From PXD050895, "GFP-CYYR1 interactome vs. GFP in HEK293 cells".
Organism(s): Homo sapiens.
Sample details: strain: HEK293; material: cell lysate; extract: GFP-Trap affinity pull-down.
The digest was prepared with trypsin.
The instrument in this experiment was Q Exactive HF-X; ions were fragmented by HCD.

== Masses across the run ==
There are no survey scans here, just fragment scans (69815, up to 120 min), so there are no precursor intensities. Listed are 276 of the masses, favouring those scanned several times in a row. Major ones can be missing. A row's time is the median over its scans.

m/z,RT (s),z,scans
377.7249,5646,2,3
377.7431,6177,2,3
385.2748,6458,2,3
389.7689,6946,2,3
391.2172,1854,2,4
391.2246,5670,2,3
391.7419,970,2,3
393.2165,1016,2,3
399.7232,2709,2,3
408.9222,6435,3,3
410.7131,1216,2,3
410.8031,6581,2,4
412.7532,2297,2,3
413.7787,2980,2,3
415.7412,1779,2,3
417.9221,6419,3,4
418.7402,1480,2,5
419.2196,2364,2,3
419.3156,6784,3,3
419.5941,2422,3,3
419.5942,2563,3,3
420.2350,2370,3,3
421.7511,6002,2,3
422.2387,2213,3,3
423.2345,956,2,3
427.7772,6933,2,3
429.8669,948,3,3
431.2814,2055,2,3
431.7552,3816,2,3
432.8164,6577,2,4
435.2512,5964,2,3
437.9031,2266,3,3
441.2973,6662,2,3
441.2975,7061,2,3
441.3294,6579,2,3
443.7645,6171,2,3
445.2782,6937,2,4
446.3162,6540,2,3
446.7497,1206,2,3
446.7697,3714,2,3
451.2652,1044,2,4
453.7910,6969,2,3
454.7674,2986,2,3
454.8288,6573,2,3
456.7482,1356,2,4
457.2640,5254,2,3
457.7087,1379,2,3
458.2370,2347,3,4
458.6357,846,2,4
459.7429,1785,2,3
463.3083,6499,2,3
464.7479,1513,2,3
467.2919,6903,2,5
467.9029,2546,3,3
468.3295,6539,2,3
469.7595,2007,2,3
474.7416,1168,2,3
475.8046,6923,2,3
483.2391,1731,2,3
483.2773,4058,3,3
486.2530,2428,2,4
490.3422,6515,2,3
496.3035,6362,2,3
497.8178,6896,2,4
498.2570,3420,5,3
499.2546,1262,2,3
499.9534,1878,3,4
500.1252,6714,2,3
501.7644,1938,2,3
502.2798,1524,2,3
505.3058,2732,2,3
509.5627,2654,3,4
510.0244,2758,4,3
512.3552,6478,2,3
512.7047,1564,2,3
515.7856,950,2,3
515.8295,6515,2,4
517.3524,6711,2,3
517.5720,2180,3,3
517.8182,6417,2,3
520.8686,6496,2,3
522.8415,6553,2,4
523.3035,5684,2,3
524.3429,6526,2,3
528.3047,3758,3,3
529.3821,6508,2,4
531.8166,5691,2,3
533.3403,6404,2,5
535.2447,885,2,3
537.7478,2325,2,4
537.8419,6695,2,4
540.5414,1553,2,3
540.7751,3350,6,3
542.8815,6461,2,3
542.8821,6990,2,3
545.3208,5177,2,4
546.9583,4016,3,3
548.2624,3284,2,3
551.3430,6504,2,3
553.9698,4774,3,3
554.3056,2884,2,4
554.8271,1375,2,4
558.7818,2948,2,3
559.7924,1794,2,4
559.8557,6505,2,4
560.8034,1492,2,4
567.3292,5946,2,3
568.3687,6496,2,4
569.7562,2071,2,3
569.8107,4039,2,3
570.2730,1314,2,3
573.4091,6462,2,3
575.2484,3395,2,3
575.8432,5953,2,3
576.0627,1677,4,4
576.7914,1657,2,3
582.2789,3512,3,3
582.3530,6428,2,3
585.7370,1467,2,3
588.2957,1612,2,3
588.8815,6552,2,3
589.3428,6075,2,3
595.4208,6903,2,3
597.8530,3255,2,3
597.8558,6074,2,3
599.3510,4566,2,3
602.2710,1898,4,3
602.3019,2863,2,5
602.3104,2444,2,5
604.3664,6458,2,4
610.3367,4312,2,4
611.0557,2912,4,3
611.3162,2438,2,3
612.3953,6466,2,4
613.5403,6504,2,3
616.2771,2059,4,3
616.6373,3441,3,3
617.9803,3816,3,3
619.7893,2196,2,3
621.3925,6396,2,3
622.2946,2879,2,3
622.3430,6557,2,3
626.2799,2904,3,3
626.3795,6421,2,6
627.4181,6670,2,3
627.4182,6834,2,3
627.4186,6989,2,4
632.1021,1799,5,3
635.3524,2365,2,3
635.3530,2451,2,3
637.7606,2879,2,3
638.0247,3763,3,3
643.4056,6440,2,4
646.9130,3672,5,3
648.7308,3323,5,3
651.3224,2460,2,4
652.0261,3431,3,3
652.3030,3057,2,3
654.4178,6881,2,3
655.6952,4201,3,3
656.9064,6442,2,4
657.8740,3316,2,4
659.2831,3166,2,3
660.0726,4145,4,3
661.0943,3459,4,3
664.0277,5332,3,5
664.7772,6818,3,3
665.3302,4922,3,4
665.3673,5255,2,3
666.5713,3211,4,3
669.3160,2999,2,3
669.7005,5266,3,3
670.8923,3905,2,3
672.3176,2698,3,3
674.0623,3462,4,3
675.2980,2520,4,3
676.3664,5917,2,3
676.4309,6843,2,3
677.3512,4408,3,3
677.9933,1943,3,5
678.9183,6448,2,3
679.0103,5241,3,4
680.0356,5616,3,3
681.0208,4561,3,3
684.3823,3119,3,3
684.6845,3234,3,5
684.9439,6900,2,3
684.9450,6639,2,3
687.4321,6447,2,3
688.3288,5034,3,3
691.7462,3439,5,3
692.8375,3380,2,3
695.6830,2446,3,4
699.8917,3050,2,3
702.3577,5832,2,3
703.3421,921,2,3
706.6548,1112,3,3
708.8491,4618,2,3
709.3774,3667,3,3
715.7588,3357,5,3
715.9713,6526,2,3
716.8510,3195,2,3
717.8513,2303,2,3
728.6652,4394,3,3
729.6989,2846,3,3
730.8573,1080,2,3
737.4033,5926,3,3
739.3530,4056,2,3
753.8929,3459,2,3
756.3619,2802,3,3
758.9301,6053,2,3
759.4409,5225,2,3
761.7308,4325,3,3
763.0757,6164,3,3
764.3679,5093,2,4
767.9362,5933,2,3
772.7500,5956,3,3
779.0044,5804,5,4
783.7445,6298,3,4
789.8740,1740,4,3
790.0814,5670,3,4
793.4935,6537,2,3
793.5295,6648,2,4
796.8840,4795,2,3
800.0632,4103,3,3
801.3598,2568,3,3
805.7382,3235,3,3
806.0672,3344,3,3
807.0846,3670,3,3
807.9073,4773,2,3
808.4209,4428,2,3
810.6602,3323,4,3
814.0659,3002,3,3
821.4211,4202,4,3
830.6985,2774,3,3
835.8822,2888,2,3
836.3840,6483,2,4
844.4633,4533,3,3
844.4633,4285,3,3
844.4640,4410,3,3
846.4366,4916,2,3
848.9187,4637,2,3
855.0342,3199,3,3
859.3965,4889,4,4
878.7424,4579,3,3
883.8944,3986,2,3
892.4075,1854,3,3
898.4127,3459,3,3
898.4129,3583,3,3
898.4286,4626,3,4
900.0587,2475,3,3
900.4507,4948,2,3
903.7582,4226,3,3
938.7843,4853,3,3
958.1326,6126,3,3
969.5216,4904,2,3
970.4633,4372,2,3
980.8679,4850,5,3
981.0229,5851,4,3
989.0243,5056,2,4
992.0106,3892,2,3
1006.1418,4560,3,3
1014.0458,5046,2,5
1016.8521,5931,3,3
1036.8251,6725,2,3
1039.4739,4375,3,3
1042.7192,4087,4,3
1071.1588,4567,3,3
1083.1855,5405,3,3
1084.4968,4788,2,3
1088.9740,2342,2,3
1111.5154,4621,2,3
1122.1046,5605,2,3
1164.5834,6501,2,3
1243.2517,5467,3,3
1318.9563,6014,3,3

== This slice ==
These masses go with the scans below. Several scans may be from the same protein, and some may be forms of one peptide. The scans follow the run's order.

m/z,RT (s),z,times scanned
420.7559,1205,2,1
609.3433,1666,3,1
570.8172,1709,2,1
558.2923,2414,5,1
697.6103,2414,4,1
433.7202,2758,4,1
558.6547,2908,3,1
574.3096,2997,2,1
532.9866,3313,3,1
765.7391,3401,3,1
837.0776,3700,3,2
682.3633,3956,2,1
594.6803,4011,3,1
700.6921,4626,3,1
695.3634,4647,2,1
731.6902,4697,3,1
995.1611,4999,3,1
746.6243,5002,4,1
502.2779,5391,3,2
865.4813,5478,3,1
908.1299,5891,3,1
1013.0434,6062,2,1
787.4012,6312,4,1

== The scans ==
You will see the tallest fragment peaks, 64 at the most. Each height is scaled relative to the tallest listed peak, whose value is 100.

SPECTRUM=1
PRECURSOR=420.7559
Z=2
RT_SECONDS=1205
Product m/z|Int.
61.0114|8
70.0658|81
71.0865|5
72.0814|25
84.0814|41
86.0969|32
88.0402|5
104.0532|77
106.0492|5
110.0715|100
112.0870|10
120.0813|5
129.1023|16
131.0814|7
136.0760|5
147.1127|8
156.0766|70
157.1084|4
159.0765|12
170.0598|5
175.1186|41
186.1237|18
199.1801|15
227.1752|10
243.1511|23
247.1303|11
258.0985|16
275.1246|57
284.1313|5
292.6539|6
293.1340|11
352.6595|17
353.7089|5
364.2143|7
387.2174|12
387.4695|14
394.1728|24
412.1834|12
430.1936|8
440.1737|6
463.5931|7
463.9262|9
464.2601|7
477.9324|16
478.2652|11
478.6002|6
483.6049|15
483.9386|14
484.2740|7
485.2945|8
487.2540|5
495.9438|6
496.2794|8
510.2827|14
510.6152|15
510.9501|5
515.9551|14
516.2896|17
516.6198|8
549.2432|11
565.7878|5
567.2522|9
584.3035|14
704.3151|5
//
Marked peaks:
ion	m/z
y_1+	175.1186
y_4+	485.2945
y_4++	243.1511
y_6++	364.2143
b_2+	227.1752
y_1-H2O+	157.1084
a_2+	199.1801
imm P	70.0658
imm L/I	86.0969
imm R-NH3	112.0870
Peptide call: ILEPGRR [strong, 95%]
Source protein: Splicing factor ESS-2 homolog (ESS2, Q96DF8)

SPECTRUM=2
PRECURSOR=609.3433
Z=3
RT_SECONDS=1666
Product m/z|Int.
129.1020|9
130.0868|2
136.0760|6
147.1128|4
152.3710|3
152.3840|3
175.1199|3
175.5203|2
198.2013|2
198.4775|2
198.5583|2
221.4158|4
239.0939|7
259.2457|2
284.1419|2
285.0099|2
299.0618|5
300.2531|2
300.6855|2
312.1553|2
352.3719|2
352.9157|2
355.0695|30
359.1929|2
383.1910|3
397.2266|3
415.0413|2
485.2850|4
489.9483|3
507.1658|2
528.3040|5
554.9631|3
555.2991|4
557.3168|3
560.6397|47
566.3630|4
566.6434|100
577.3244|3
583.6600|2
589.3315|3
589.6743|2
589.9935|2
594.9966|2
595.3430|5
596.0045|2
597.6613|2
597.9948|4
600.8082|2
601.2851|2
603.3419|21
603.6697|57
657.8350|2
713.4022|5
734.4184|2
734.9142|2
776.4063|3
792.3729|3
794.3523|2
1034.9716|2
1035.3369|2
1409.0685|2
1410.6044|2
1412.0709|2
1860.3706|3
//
Marked peaks:
ion	m/z
y_1+	147.1128
y_3+	359.1929
b_3+	312.1553
b_4+	383.1910
b_10++	557.3168
b_13++	734.4184
y_1-H2O+	129.1020
y_1-NH3+	130.0868
precursor-H2O+++	603.3419
precursor-NH3+++	603.6697
b_13++ isotope	734.9142
Peptide call: (pyro)-QLSALHRAPRPTRPDK [strong, 90%]
Source protein: Large ribosomal subunit protein eL15 (RPL15, P61313)

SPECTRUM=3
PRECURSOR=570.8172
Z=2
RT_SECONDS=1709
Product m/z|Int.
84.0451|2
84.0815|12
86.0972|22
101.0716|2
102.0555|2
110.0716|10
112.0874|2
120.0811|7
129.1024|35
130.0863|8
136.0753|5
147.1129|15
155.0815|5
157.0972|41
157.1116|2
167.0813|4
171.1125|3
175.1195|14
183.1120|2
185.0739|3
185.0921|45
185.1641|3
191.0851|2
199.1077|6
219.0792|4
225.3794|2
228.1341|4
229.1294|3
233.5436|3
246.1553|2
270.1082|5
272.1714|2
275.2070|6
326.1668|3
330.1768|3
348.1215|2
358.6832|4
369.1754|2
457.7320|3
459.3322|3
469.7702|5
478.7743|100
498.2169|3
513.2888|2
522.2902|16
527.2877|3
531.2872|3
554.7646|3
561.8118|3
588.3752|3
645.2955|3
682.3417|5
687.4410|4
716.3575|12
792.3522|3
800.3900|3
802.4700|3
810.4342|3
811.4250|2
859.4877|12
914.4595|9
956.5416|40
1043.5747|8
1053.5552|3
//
Marked peaks: no assignments
Peptide call: unidentified

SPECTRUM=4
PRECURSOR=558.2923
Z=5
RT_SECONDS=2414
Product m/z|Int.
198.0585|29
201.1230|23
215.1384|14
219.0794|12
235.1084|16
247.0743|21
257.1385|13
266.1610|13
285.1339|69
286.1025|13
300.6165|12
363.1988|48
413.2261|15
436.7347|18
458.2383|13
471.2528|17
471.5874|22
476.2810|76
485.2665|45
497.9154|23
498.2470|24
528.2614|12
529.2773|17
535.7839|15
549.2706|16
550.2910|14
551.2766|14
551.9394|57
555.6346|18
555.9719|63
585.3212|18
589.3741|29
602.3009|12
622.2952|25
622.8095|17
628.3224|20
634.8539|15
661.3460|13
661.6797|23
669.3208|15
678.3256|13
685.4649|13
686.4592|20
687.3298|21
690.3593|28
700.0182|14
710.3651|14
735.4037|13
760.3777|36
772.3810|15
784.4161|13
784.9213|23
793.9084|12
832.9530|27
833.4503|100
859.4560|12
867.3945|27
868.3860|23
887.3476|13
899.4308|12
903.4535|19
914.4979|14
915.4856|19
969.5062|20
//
Marked peaks:
ion	m/z
y_6+	735.4037
y_7++	436.7347
y_8+	969.5062
y_8++	485.2665
y_9++	535.7839
y_10++	585.3212
y_11++	634.8539
y_14+++	529.2773
b_2+	285.1339
b_3+	413.2261
b_9++	551.2766
b_13++	760.3777
y_14-H2O++	784.4161
y_14-NH3++	784.9213
b_6-H2O+	678.3256
a_2+	257.1385
Peptide call: FHKPGENYKTPGYVVTPHTM(ox)NLLK [strong, 90%]
Source protein: Glutamine--tRNA ligase (QARS1, P47897)

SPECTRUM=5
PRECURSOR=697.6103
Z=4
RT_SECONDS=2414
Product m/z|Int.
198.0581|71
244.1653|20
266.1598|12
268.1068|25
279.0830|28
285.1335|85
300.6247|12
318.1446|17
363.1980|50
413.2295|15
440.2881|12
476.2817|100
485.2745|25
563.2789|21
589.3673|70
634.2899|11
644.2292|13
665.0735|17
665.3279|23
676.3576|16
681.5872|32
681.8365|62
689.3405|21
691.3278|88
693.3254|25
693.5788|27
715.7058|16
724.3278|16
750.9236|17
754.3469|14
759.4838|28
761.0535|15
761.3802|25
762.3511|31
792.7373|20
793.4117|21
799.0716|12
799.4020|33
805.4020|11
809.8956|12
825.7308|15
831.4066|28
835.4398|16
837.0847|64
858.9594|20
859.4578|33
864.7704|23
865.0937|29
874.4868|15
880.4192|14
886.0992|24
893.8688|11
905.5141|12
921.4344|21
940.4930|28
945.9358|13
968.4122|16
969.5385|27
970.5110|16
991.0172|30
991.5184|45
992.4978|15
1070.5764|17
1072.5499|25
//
Marked peaks:
ion	m/z
y_4++	244.1653
y_9+	1070.5764
y_14++	793.4117
b_2+	285.1335
b_3+	413.2295
b_14++	809.8956
y_8-CH4SO+	905.5141
y_15-NH3++	835.4398
Peptide call: FHKPGENYKTPGYVVTPHTM(ox)NLLK [strong, 90%]
Source protein: Glutamine--tRNA ligase (QARS1, P47897)
Likely also present: M(ox)MNGGHYTYSENRVEKDGLILTSR/4 at m/z 697.58, with b_2+ 279.0830, y_3+ 363.1980, y_4+ 476.2817, y_5+ 589.3673, b_6+ 644.2292

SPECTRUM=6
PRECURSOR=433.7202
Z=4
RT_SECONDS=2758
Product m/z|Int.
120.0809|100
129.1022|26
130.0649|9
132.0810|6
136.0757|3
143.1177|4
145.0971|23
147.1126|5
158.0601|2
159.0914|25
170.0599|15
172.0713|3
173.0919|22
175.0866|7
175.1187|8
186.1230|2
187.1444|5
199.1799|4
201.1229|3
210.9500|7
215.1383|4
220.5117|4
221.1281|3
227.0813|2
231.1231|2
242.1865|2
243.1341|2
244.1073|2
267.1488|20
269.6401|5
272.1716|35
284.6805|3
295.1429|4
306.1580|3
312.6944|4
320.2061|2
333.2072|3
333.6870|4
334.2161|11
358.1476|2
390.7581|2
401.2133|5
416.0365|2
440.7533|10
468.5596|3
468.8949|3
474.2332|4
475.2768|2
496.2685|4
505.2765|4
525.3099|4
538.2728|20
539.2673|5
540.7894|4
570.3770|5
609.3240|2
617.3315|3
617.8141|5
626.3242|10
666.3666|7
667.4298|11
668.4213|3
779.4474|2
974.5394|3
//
Marked peaks:
ion	m/z
y_1+	175.1187
y_2+	272.1716
y_3+	401.2133
y_4+	538.2728
y_4++	269.6401
y_5+	666.3666
y_5++	333.6870
y_6+	779.4474
y_7++	440.7533
y_8++	505.2765
y_9++	540.7894
y_11++	626.3242
b_2+	295.1429
y_8-H2O++	496.2685
y_11-NH3++	617.8141
a_2+	267.1488
int GN	172.0713
int TL-CO	187.1444
int TL	215.1383
int LK	242.1865
int WG	244.1073
int WGN	358.1476
imm F	120.0809
imm W	159.0914
Peptide call: FFWGNAETLKHEPR [very strong, 99%]
Source protein: Nardilysin (NRDC, O43847)

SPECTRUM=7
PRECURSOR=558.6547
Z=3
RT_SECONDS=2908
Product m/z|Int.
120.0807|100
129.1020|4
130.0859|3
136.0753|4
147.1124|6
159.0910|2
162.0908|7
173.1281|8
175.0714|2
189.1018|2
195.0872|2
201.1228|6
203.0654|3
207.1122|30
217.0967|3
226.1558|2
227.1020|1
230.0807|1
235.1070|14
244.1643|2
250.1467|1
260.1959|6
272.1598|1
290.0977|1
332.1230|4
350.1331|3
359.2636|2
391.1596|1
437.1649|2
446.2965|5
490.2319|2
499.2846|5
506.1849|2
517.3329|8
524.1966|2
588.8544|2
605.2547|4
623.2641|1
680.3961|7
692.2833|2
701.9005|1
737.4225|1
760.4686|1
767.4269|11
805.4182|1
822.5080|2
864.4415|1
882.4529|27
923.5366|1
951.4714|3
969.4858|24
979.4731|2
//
Marked peaks:
ion	m/z
y_1+	147.1124
y_2+	244.1643
y_5+	499.2846
y_5++	250.1467
y_8+	822.5080
y_11++	588.8544
y_13++	701.9005
y_14++	737.4225
b_2+	201.1228
b_3+	272.1598
y_1-H2O+	129.1020
y_1-NH3+	130.0859
y_2-H2O+	226.1558
a_2+	173.1281
Peptide call: SLAPEPKEPLIPASPK [strong, 90%]
Source protein: FH1/FH2 domain-containing protein 1 (FHOD1, Q9Y613)
Likely also present: FSDSYASVIK/2 at m/z 558.78, with b_2+ 235.1070, y_2+ 260.1959, b_3+ 350.1331, y_3+ 359.2636, b_4+ 437.1649, y_4+ 446.2965, y_5+ 517.3329, y_6+ 680.3961, y_7+ 767.4269, y_8+ 882.4529, y_9+ 969.4858

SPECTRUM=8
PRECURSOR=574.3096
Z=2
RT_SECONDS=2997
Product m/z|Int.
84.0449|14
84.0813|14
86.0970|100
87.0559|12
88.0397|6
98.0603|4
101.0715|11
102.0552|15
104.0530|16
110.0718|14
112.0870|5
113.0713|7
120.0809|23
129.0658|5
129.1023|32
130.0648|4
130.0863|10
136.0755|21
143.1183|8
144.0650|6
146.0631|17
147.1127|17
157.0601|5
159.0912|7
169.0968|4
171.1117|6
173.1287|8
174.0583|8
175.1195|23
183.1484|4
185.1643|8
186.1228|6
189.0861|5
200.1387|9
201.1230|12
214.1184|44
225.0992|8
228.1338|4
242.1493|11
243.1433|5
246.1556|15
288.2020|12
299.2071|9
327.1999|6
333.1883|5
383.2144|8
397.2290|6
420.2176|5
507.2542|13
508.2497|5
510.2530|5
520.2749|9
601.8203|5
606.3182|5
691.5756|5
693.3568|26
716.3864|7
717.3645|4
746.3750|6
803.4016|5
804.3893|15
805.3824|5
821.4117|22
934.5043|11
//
Marked peaks:
ion	m/z
y_1+	147.1127
y_2+	333.1883
y_3+	420.2176
y_4+	507.2542
y_5+	606.3182
y_6+	693.3568
y_7+	821.4117
y_8+	934.5043
b_3+	214.1184
b_4+	327.1999
y_1-H2O+	129.1023
y_1-NH3+	130.0863
y_7-H2O+	803.4016
y_7-NH3+	804.3893
a_2+	87.0559
a_3+	186.1228
a_4+	299.2071
int IQ	242.1493
imm Q-NH3	84.0449
imm K-NH3	84.0813
imm L/I	86.0970
imm Q	101.0715
imm W	159.0912
Peptide call: GGVIQSVSSWK [very strong, 99%]
Source protein: Protein ARK2N (ARK2N, Q96B23)

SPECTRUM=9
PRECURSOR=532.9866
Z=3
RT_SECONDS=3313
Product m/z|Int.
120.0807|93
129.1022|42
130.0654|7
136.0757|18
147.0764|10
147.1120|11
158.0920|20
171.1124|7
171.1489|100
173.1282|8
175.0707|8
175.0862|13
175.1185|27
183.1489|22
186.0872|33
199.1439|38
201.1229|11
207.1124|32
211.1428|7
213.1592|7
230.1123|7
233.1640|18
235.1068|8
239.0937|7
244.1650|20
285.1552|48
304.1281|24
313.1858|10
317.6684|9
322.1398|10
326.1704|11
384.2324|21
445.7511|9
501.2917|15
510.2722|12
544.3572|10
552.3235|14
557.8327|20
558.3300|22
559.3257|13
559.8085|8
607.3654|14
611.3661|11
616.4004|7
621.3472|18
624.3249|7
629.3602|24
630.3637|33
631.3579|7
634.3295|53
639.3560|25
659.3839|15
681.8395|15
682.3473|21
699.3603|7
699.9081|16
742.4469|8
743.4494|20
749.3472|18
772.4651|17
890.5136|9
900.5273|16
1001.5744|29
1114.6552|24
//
Marked peaks:
ion	m/z
y_1+	175.1185
y_4+	544.3572
y_5+	659.3839
y_6+	772.4651
y_7+	900.5273
y_8+	1001.5744
y_8++	501.2917
y_9+	1114.6552
y_9++	557.8327
y_10++	607.3654
y_12++	699.9081
b_2+	199.1439
b_3+	313.1858
y_1-NH3+	158.0920
a_2+	171.1489
int VNA	285.1552
y_9++ isotope	558.3300
Peptide call: VVNAVLTQIDQIKR [very strong, 99%]
Source protein: Pachytene checkpoint protein 2 homolog (TRIP13, Q15645)

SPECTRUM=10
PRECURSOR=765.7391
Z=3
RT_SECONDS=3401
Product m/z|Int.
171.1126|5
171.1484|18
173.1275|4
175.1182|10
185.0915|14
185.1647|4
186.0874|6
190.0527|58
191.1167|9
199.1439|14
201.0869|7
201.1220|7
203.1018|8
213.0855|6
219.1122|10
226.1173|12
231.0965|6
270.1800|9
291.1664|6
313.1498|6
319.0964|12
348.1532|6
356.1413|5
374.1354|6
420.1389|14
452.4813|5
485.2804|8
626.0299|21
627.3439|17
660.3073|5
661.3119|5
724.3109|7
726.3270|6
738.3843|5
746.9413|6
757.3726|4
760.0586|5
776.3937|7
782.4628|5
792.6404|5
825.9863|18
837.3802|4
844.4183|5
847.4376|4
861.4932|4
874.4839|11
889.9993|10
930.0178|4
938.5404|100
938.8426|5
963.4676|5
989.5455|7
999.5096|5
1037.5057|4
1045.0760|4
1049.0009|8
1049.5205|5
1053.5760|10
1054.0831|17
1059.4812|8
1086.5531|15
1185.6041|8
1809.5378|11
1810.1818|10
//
Marked peaks:
ion	m/z
y_14++	746.9413
y_15++	782.4628
y_16++	825.9863
y_17++	861.4932
y_18++	889.9993
y_19++	938.5404
y_21++	1053.5760
b_1+	190.0527
b_2+	319.0964
b_3+	420.1389
y_19-NH3++	930.0178
y_21-NH3++	1045.0760
b_3-CH4SO+	356.1413
precursor-NH3+++	760.0586
int PGA	226.1173
int PGAS	313.1498
y_21++ isotope	1054.0831
Peptide call: (ac)-M(ox)ETPGASASSLLLPAASRPPRK [strong, 90%]
Source protein: Splicing factor ESS-2 homolog (ESS2, Q96DF8)

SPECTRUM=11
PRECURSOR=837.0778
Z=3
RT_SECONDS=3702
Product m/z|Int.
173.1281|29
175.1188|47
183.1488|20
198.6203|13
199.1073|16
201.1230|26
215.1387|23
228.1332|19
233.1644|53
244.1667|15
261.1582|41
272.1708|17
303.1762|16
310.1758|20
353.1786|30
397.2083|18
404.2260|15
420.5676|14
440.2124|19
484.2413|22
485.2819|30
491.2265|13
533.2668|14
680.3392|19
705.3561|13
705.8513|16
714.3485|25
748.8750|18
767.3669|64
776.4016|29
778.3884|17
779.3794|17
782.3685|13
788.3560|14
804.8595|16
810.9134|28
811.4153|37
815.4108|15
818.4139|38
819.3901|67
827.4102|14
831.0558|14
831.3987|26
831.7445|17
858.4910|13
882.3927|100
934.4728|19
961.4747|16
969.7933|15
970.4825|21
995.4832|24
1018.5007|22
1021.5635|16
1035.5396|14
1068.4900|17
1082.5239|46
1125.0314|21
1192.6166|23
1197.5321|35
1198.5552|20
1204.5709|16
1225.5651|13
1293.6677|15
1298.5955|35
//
Marked peaks:
ion	m/z
y_1+	175.1188
y_2+	303.1762
y_3+	404.2260
y_4+	533.2668
y_5+	680.3392
y_6+	767.3669
y_7+	882.3927
y_8+	995.4832
y_9+	1082.5239
y_10+	1197.5321
y_11+	1298.5955
y_18++	1068.4900
y_19++	1125.0314
y_20++	1198.5552
b_2+	261.1582
b_8+	970.4825
b_12++	714.3485
b_12-H2O++	705.3561
b_12-NH3++	705.8513
b_13-H2O++	748.8750
a_2+	233.1644
precursor-NH3+++	831.3987
int SI-CO	173.1281
int SI	201.1230
int TL	215.1387
Peptide call: LFLDHDKTLQTDSIDSFETQR [very strong, 99%]
Source protein: Retinoblastoma-associated protein (RB1, P06400)

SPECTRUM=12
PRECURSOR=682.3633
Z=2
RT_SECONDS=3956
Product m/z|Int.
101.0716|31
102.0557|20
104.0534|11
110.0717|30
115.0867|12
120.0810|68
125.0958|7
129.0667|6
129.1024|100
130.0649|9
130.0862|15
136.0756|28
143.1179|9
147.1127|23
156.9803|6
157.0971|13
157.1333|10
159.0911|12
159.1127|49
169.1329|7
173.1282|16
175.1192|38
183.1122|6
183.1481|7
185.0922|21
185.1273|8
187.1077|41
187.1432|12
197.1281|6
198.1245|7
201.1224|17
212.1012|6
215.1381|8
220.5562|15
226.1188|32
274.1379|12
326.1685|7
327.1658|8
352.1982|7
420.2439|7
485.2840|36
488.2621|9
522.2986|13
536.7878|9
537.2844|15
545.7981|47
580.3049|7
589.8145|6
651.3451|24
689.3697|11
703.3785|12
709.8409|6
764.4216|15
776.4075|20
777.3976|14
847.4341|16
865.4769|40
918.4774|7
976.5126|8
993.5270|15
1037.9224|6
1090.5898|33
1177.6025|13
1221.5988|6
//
Marked peaks:
ion	m/z
y_1+	175.1192
y_4+	522.2986
y_5+	651.3451
y_6+	764.4216
y_7+	865.4769
y_8+	993.5270
y_9+	1090.5898
y_9++	545.7981
y_10+	1177.6025
b_2+	187.1077
b_3+	274.1379
y_8-NH3+	976.5126
y_8-H2O++	488.2621
y_9-H2O++	536.7878
y_9-NH3++	537.2844
y_10-H2O++	580.3049
a_2+	159.1127
int PQT	327.1658
imm Q	101.0716
imm E	102.0557
imm Y	136.0756
Peptide call: SVSPQTLEAYIR [very strong, 99%]
Source protein: Spastin (SPAST, Q9UBP0)

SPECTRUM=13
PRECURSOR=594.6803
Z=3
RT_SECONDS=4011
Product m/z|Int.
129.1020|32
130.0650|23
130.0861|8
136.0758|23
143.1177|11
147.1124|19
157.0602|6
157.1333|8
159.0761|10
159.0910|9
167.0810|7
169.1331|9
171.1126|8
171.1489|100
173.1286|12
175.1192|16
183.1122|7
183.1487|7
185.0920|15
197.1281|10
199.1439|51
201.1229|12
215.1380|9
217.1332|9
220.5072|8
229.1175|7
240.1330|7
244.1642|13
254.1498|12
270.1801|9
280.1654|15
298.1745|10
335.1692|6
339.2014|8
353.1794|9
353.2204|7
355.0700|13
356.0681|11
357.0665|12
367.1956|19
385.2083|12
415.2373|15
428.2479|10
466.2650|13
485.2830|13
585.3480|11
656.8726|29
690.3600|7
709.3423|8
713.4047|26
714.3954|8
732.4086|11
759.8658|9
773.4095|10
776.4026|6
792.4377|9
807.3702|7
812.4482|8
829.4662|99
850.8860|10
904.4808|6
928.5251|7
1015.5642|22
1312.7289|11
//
Marked peaks:
ion	m/z
y_1+	147.1124
y_2+	244.1642
y_6+	585.3480
y_7+	732.4086
y_8+	829.4662
y_8++	415.2373
y_9+	928.5251
y_10+	1015.5642
y_13+	1312.7289
y_13++	656.8726
y_14++	713.4047
y_16++	792.4377
b_2+	199.1439
b_3+	270.1801
y_1-H2O+	129.1020
y_1-NH3+	130.0861
y_8-NH3+	812.4482
b_4-H2O+	339.2014
a_2+	171.1489
int VA-CO	143.1177
int AS	159.0761
int PS-H2O	167.0810
int VP-CO	169.1331
int VA	171.1126
int SL-CO	173.1286
int SL-H2O	183.1122
int PS	185.0920
int VP	197.1281
int SL	201.1229
int SLP-H2O	280.1654
int SLP	298.1745
int SLPS	385.2083
Peptide call: VVASLPSISVPFGGARPK [very strong, 99%]
Source protein: Zinc finger FYVE domain-containing protein 9 (ZFYVE9, O95405)

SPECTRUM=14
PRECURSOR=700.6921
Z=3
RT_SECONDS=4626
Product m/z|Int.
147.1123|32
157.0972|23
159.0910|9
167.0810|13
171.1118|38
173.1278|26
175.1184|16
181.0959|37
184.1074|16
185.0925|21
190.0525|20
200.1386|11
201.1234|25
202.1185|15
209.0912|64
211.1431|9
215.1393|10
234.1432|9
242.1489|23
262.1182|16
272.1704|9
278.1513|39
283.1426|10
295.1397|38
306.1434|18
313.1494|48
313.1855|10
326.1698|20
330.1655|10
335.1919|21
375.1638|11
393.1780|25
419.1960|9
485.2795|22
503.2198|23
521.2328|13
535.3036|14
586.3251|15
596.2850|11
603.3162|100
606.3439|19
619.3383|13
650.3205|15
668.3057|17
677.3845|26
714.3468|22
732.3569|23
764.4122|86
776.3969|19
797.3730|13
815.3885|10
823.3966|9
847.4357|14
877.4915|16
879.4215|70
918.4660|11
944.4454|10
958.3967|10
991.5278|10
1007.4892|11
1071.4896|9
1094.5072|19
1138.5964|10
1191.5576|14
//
Marked peaks:
ion	m/z
y_1+	147.1123
y_2+	234.1432
y_3+	335.1919
y_5+	535.3036
y_6+	606.3439
y_7+	677.3845
y_8+	764.4122
y_9+	877.4915
y_10+	991.5278
y_11+	1138.5964
b_2+	171.1118
b_3+	242.1489
b_4+	313.1855
b_8+	714.3468
b_9+	815.3885
b_9-H2O+	797.3730
b_10-H2O+	944.4454
Peptide call: AVAAESNATFFNISAASLTSK [very strong, 99%]
Source protein: Spastin (SPAST, Q9UBP0)

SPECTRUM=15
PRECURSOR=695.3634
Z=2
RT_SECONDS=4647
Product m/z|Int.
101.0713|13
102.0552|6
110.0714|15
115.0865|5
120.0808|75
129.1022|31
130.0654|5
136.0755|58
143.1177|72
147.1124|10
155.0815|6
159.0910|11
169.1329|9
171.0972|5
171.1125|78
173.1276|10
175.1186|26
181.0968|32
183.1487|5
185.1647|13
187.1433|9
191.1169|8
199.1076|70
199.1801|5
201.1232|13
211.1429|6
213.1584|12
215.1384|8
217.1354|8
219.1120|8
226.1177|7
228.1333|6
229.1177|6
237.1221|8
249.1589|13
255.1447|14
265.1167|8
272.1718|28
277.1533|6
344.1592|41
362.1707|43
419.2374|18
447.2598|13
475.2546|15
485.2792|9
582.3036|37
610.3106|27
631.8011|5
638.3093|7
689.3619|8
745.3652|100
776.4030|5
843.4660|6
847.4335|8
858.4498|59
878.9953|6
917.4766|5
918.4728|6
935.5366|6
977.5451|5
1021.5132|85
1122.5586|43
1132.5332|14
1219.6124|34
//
Marked peaks:
ion	m/z
y_1+	175.1186
y_2+	272.1718
y_3+	419.2374
y_4+	582.3036
y_5+	745.3652
y_6+	858.4498
y_7+	1021.5132
y_8+	1122.5586
y_9+	1219.6124
y_9++	610.3106
b_2+	171.1125
y_2-NH3+	255.1447
a_2+	143.1177
int PT-H2O	181.0968
int IP-CO	183.1487
int PT	199.1076
int IP	211.1429
int TY-CO	237.1221
int YI-CO	249.1589
int TY	265.1167
int YI	277.1533
int PTY-H2O	344.1592
int PTY	362.1707
int IPTY	475.2546
imm F	120.0808
imm Y	136.0755
Peptide call: GIPTYIYYFPR [very strong, 99%]
Source protein: Chromodomain-helicase-DNA-binding protein 1-like (CHD1L, Q86WJ1)

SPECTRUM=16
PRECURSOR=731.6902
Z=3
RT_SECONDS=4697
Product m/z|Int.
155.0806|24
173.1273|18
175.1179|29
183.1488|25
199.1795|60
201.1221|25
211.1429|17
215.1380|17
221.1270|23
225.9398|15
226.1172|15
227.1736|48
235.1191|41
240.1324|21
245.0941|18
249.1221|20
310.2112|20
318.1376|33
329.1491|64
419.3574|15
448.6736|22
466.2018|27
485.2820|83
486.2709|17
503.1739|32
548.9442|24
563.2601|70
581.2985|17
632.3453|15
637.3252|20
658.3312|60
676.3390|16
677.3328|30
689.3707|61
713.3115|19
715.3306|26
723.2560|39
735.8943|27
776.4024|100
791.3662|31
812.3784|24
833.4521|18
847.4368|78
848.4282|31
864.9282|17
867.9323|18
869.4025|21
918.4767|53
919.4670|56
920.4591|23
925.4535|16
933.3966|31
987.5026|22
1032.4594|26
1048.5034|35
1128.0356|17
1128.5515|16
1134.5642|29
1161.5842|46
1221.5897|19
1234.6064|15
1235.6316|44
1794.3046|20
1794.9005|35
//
Marked peaks:
ion	m/z
y_2+	329.1491
y_3+	466.2018
y_4+	563.2601
y_5+	676.3390
y_6+	791.3662
y_7+	919.4670
y_8+	1048.5034
y_9+	1161.5842
y_9++	581.2985
y_12++	735.8943
y_14++	864.9282
y_17+++	677.3328
b_3+	318.1376
b_6+	723.2560
b_8+	933.3966
b_9+	1032.4594
b_8-CH4SO+	869.4025
int PLV	310.2112
int PM(ox)EE	503.1739
int PM(ox)EEPL	713.3115
Peptide call: YGPM(ox)EEPLVIEKDLPHYF [very strong, 99%]
Source protein: Phospholipid hydroperoxide glutathione peroxidase GPX4 (GPX4, P36969)

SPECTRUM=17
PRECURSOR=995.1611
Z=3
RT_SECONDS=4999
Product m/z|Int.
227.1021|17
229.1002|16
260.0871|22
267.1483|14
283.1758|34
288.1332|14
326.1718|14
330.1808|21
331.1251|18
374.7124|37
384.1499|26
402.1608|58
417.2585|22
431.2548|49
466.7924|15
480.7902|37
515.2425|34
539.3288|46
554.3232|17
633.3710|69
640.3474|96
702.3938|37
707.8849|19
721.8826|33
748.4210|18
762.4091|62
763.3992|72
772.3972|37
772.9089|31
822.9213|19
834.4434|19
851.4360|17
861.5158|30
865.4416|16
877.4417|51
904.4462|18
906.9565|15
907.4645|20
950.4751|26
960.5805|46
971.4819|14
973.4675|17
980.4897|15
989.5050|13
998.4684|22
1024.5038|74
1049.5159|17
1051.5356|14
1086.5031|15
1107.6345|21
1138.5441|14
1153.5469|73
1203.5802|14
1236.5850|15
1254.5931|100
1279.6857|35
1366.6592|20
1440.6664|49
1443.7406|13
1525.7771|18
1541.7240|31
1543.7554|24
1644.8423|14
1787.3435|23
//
Marked peaks:
ion	m/z
y_5+	633.3710
y_6+	762.4091
y_7+	877.4417
y_8+	1024.5038
y_9+	1153.5469
y_10+	1254.5931
y_11+	1440.6664
y_12+	1541.7240
b_6+	748.4210
b_6++	374.7124
b_7+	861.5158
b_7++	431.2548
b_8+	960.5805
b_8++	480.7902
b_9+	1107.6345
b_9++	554.3232
b_11+	1279.6857
b_11++	640.3474
b_12++	721.8826
b_13++	772.3972
b_14++	865.4416
b_16++	980.4897
y_10-H2O+	1236.5850
b_13-H2O+	1525.7771
b_13-H2O++	763.3992
b_15-H2O++	906.9565
b_15-NH3++	907.4645
b_16-H2O++	971.4819
int EP	227.1021
int TW	288.1332
Peptide call: LLNRHNIVFGDYTWTEFDEPFLTR [very strong, 99%]
Source protein: Pachytene checkpoint protein 2 homolog (TRIP13, Q15645)

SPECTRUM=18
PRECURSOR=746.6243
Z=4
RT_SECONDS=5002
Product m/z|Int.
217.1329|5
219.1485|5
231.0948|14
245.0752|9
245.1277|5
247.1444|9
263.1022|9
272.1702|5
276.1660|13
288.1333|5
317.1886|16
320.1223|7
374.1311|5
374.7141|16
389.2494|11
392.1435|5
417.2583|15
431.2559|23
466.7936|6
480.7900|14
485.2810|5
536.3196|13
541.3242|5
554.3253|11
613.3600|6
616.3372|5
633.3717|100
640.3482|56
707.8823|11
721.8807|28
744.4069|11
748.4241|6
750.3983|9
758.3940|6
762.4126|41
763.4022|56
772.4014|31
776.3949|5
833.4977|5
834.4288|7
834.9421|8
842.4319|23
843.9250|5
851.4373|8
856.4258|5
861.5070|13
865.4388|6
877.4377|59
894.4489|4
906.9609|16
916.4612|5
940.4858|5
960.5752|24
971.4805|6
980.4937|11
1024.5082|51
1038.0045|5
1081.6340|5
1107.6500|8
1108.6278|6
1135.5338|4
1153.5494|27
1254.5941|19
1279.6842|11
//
The same neutral mass as scan 17, in a different charge state and at about the same time. Recurring here: that scan's b_14++, b_16++, y_5+, y_6+, y_7+, y_8+, y_9+ and y_10+.
Marked peaks:
ion	m/z
y_2+	276.1660
y_3+	389.2494
y_4+	536.3196
y_5+	633.3717
y_5++	317.1886
y_6+	762.4126
y_7+	877.4377
y_8+	1024.5082
y_9+	1153.5494
y_10+	1254.5941
b_6+	748.4241
b_6++	374.7141
b_7+	861.5070
b_7++	431.2559
b_8+	960.5752
b_8++	480.7900
b_9+	1107.6500
b_9++	554.3253
b_11+	1279.6842
b_11++	640.3482
b_12++	721.8807
b_13++	772.4014
b_14++	865.4388
b_16++	980.4937
y_5-NH3+	616.3372
y_6-H2O+	744.4069
y_9-H2O+	1135.5338
b_13-H2O++	763.4022
b_15-H2O++	906.9609
b_16-H2O++	971.4805
int PF-CO	217.1329
int VF-CO	219.1485
int DE	245.0752
int PF	245.1277
int VF	247.1444
int FD	263.1022
int TW	288.1333
int FGD	320.1223
int EFD-H2O	374.1311
int EFD	392.1435
Peptide call: LLNRHNIVFGDYTWTEFDEPFLTR [very strong, 99%]
Source protein: Pachytene checkpoint protein 2 homolog (TRIP13, Q15645)

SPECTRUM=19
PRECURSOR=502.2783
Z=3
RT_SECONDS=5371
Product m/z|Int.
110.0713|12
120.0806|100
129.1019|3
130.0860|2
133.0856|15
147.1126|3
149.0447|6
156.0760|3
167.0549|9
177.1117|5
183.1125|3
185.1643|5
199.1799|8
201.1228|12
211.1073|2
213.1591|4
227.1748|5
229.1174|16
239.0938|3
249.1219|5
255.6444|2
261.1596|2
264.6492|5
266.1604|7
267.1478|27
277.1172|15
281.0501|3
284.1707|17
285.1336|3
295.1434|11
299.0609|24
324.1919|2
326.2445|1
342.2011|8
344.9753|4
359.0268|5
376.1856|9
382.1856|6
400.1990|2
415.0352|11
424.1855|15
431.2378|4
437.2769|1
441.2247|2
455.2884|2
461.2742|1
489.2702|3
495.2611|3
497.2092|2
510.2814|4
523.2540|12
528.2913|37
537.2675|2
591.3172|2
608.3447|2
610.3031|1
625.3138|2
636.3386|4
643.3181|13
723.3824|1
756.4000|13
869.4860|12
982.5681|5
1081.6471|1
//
Marked peaks:
ion	m/z
y_1+	147.1126
y_2+	284.1707
y_3+	431.2378
y_4+	528.2913
y_4++	264.6492
y_5+	643.3181
y_6+	756.4000
y_7+	869.4860
y_8+	982.5681
y_9+	1081.6471
b_2+	295.1434
b_3+	424.1855
b_4+	523.2540
b_5+	636.3386
y_1-H2O+	129.1019
y_1-NH3+	130.0860
y_2-H2O+	266.1604
y_4-H2O+	510.2814
y_5-H2O+	625.3138
a_2+	267.1478
a_4+	495.2611
a_5+	608.3447
int VI-CO	185.1643
int IL-CO	199.1799
int EV-CO	201.1228
int EV-H2O	211.1073
int VI	213.1591
int IL	227.1748
int EV	229.1174
int FE-CO	249.1219
int FE	277.1172
int FH	285.1336
int EVI-H2O	324.1919
int VIL	326.2445
int EVI	342.2011
int FEV	376.1856
int PFH	382.1856
int EVIL	455.2884
int FEVI	489.2702
int DPFH	497.2092
imm H	110.0713
imm F	120.0806
Peptide call: FFEVILIDPFHK [very strong, 99%]
Source protein: Large ribosomal subunit protein eL15 (RPL15, P61313)

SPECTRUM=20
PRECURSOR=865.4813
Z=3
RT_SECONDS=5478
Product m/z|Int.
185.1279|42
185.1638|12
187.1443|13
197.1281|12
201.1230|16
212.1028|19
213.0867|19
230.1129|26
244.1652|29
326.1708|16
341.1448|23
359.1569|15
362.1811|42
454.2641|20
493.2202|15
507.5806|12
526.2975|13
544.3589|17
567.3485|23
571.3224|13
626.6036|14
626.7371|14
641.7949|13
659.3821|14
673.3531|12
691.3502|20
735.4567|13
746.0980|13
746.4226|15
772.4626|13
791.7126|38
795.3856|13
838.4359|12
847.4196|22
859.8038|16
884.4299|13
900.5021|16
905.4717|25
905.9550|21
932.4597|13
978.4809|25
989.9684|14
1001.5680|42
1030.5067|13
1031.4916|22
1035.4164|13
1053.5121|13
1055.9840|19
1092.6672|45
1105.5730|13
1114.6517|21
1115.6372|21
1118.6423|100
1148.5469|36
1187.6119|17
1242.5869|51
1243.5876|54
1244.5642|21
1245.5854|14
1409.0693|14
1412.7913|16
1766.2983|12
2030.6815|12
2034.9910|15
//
Against scan 9, this peptide measures about 997.48 Da heavier. Recurring here: scan 9's y_4+, y_5+, y_6+, y_8+ and y_9+.
Marked peaks:
ion	m/z
y_4+	544.3589
y_5+	659.3821
y_6+	772.4626
y_8+	1001.5680
y_9+	1114.6517
y_20++	1118.6423
b_3+	230.1129
b_4+	359.1569
b_14++	691.3502
b_3-H2O+	212.1028
b_4-H2O+	341.1448
precursor-NH3+++	859.8038
Peptide call: AGTEPSDAIRVVNAVLTQIDQIKR [strong, 90%]
Source protein: Pachytene checkpoint protein 2 homolog (TRIP13, Q15645)

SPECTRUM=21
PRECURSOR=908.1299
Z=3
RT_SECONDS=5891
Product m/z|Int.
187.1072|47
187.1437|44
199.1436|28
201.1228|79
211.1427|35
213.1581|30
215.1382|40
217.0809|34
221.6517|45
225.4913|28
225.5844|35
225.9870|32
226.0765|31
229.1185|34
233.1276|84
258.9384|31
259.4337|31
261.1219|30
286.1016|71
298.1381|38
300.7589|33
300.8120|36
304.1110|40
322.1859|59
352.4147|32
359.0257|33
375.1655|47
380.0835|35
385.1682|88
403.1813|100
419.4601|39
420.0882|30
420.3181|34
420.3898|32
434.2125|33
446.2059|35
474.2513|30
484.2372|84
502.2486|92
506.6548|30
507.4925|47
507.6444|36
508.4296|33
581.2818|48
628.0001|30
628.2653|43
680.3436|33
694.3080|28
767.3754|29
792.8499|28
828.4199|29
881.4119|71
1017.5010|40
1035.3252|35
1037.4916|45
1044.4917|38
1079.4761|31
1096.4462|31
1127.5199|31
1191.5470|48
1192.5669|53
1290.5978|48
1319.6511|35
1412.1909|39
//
Marked peaks:
ion	m/z
y_3+	434.2125
y_4+	581.2818
y_5+	680.3436
y_6+	767.3754
y_7+	881.4119
y_8+	1044.4917
y_9+	1191.5470
y_10+	1290.5978
b_2+	213.1581
b_11+	1319.6511
Peptide call: VLIKEEEYDSIIVFYNSVFMQR [strong, 90%]
Source protein: Retinoblastoma-associated protein (RB1, P06400)

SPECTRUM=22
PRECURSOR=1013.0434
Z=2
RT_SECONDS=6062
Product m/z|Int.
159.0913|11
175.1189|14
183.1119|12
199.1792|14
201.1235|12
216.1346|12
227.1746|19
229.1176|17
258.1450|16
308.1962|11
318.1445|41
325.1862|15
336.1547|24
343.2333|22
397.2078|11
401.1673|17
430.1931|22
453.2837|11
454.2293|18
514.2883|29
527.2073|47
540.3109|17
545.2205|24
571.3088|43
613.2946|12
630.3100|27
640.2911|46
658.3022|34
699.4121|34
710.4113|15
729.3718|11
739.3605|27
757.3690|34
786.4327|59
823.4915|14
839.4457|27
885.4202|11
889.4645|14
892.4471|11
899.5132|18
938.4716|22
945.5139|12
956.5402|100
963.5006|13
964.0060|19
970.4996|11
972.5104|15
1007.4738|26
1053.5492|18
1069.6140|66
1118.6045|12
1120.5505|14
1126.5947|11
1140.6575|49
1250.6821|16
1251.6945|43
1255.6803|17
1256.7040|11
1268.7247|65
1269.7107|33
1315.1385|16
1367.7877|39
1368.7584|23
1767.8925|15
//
Marked peaks:
ion	m/z
y_5+	514.2883
y_6+	571.3088
y_7+	699.4121
y_8+	786.4327
y_9+	899.5132
y_10+	956.5402
y_11+	1069.6140
y_12+	1140.6575
y_13+	1268.7247
y_14+	1367.7877
b_3+	258.1450
b_5+	430.1931
b_6+	545.2205
b_7+	658.3022
b_8+	757.3690
b_9+	885.4202
b_12+	1126.5947
y_2-H2O+	229.1176
y_13-NH3+	1251.6945
b_6-H2O+	527.2073
b_7-H2O+	640.2911
b_8-H2O+	739.3605
b_10-H2O+	938.4716
b_20-H2O++	945.5139
a_7+	630.3100
a_8+	729.3718
int LS-H2O	183.1119
int LS	201.1235
int SK	216.1346
int GPGL	325.1862
int PGLE	397.2078
int LGDD	401.1673
Peptide call: SGLGDDLVQALGLSKGPGLEV [very strong, 99%]
Source protein: FH1/FH2 domain-containing protein 1 (FHOD1, Q9Y613)
Likely also present: STFLPPLPTSVQNLAHPPEVVLTDFQTLDGSQYNPVK/4 at m/z 1013.27, with b_3+ 336.1547, y_3+ 343.2333, y_8+ 892.4471, y_9+ 1007.4738

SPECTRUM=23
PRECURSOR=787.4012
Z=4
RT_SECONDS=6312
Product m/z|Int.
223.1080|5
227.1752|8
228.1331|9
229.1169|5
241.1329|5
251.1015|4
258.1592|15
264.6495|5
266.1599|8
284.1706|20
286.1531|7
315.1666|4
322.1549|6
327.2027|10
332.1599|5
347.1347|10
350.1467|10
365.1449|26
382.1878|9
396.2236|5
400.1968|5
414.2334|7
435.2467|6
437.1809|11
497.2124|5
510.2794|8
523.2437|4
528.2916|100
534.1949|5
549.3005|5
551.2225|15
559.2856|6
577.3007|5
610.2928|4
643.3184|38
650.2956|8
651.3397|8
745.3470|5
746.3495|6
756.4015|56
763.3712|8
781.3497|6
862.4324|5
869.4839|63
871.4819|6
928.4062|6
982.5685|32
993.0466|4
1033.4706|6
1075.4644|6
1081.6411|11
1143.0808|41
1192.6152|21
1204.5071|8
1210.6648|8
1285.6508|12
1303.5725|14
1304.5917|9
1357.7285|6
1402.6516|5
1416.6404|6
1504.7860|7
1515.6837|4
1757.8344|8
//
Against scan 19, the neutral mass is about 1641.76 Da heavier. Recurring here: that scan's y_2+, y_4+, y_4++, y_5+, y_6+, y_7+, y_8+ and y_9+.
Marked peaks:
ion	m/z
y_2+	284.1706
y_4+	528.2916
y_4++	264.6495
y_5+	643.3184
y_6+	756.4015
y_7+	869.4839
y_7++	435.2467
y_8+	982.5685
y_9+	1081.6411
y_10+	1210.6648
y_11+	1357.7285
y_19++	1143.0808
y_20++	1192.6152
y_21++	1285.6508
b_3+	327.2027
b_4+	414.2334
b_5+	577.3007
b_6+	763.3712
b_7+	862.4324
b_17++	1033.4706
y_2-H2O+	266.1599
y_4-H2O+	510.2794
b_4-H2O+	396.2236
b_5-H2O+	559.2856
b_6-NH3+	746.3495
a_5+	549.3005
int SY-CO	223.1080
int IL	227.1752
int LN	228.1331
int EV	229.1169
int SY	251.1015
int WV-CO	258.1592
int WV	286.1531
int LNS	315.1666
int YW-CO	322.1549
int NSY-H2O	347.1347
int YW	350.1467
int NSY	365.1449
int PFH	382.1878
int SYW	437.1809
int DPFH	497.2124
int NSYW	551.2225
Peptide call: VLNSYWVGEDSTYKFFEVILIDPFHK [very strong, 99%]
Source protein: Large ribosomal subunit protein eL15 (RPL15, P61313)

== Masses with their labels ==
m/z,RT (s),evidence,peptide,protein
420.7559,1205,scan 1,ILEPGRR,ESS2
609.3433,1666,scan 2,(pyro)-QLSALHRAPRPTRPDK,RPL15
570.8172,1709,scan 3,unknown,-
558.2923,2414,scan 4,FHKPGENYKTPGYVVTPHTM(ox)NLLK,QARS1
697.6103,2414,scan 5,FHKPGENYKTPGYVVTPHTM(ox)NLLK,QARS1
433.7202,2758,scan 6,FFWGNAETLKHEPR,NRDC
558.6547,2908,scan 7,SLAPEPKEPLIPASPK,FHOD1
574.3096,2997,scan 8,GGVIQSVSSWK,ARK2N
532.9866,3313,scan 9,VVNAVLTQIDQIKR,TRIP13
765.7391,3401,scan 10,(ac)-M(ox)ETPGASASSLLLPAASRPPRK,ESS2
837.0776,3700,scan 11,LFLDHDKTLQTDSIDSFETQR,RB1
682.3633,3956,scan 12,SVSPQTLEAYIR,SPAST
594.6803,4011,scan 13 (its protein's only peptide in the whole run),VVASLPSISVPFGGARPK,ZFYVE9 (rests on one peptide)
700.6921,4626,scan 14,AVAAESNATFFNISAASLTSK,SPAST
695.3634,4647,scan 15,GIPTYIYYFPR,CHD1L
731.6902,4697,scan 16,YGPM(ox)EEPLVIEKDLPHYF,GPX4
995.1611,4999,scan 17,LLNRHNIVFGDYTWTEFDEPFLTR,TRIP13
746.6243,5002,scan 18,LLNRHNIVFGDYTWTEFDEPFLTR,TRIP13
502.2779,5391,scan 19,FFEVILIDPFHK,RPL15
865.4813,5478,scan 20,AGTEPSDAIRVVNAVLTQIDQIKR,TRIP13
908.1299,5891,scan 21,VLIKEEEYDSIIVFYNSVFMQR,RB1
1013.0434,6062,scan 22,SGLGDDLVQALGLSKGPGLEV,FHOD1
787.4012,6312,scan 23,VLNSYWVGEDSTYKFFEVILIDPFHK,RPL15

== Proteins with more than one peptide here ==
- Scans 1 and 10: 2 peptides of Splicing factor ESS-2 homolog (ESS2, Q96DF8). These scans cover residues 1-22 and 346-352 of its 476 residues.
- Scans 2, 19 and 23: 3 peptides of Large ribosomal subunit protein eL15 (RPL15, P61313). These scans cover residues 32-47 and 115-140 of its 204 residues.
- Scans 7 and 22: 2 peptides of FH1/FH2 domain-containing protein 1 (FHOD1, Q9Y613). These scans cover residues 510-525 and 1144-1164 of its 1164 residues.
- Scans 9, 17, 18 and 20: 3 peptides of Pachytene checkpoint protein 2 homolog (TRIP13, Q15645). These scans cover residues 45-68 and 266-289 of its 432 residues.
- Scans 11 and 21: 2 peptides of Retinoblastoma-associated protein (RB1, P06400). These scans cover residues 335-355 and 742-763 of its 928 residues.
- Scans 12 and 14: 2 peptides of Spastin (SPAST, Q9UBP0). These scans cover residues 394-414 and 595-606 of its 616 residues.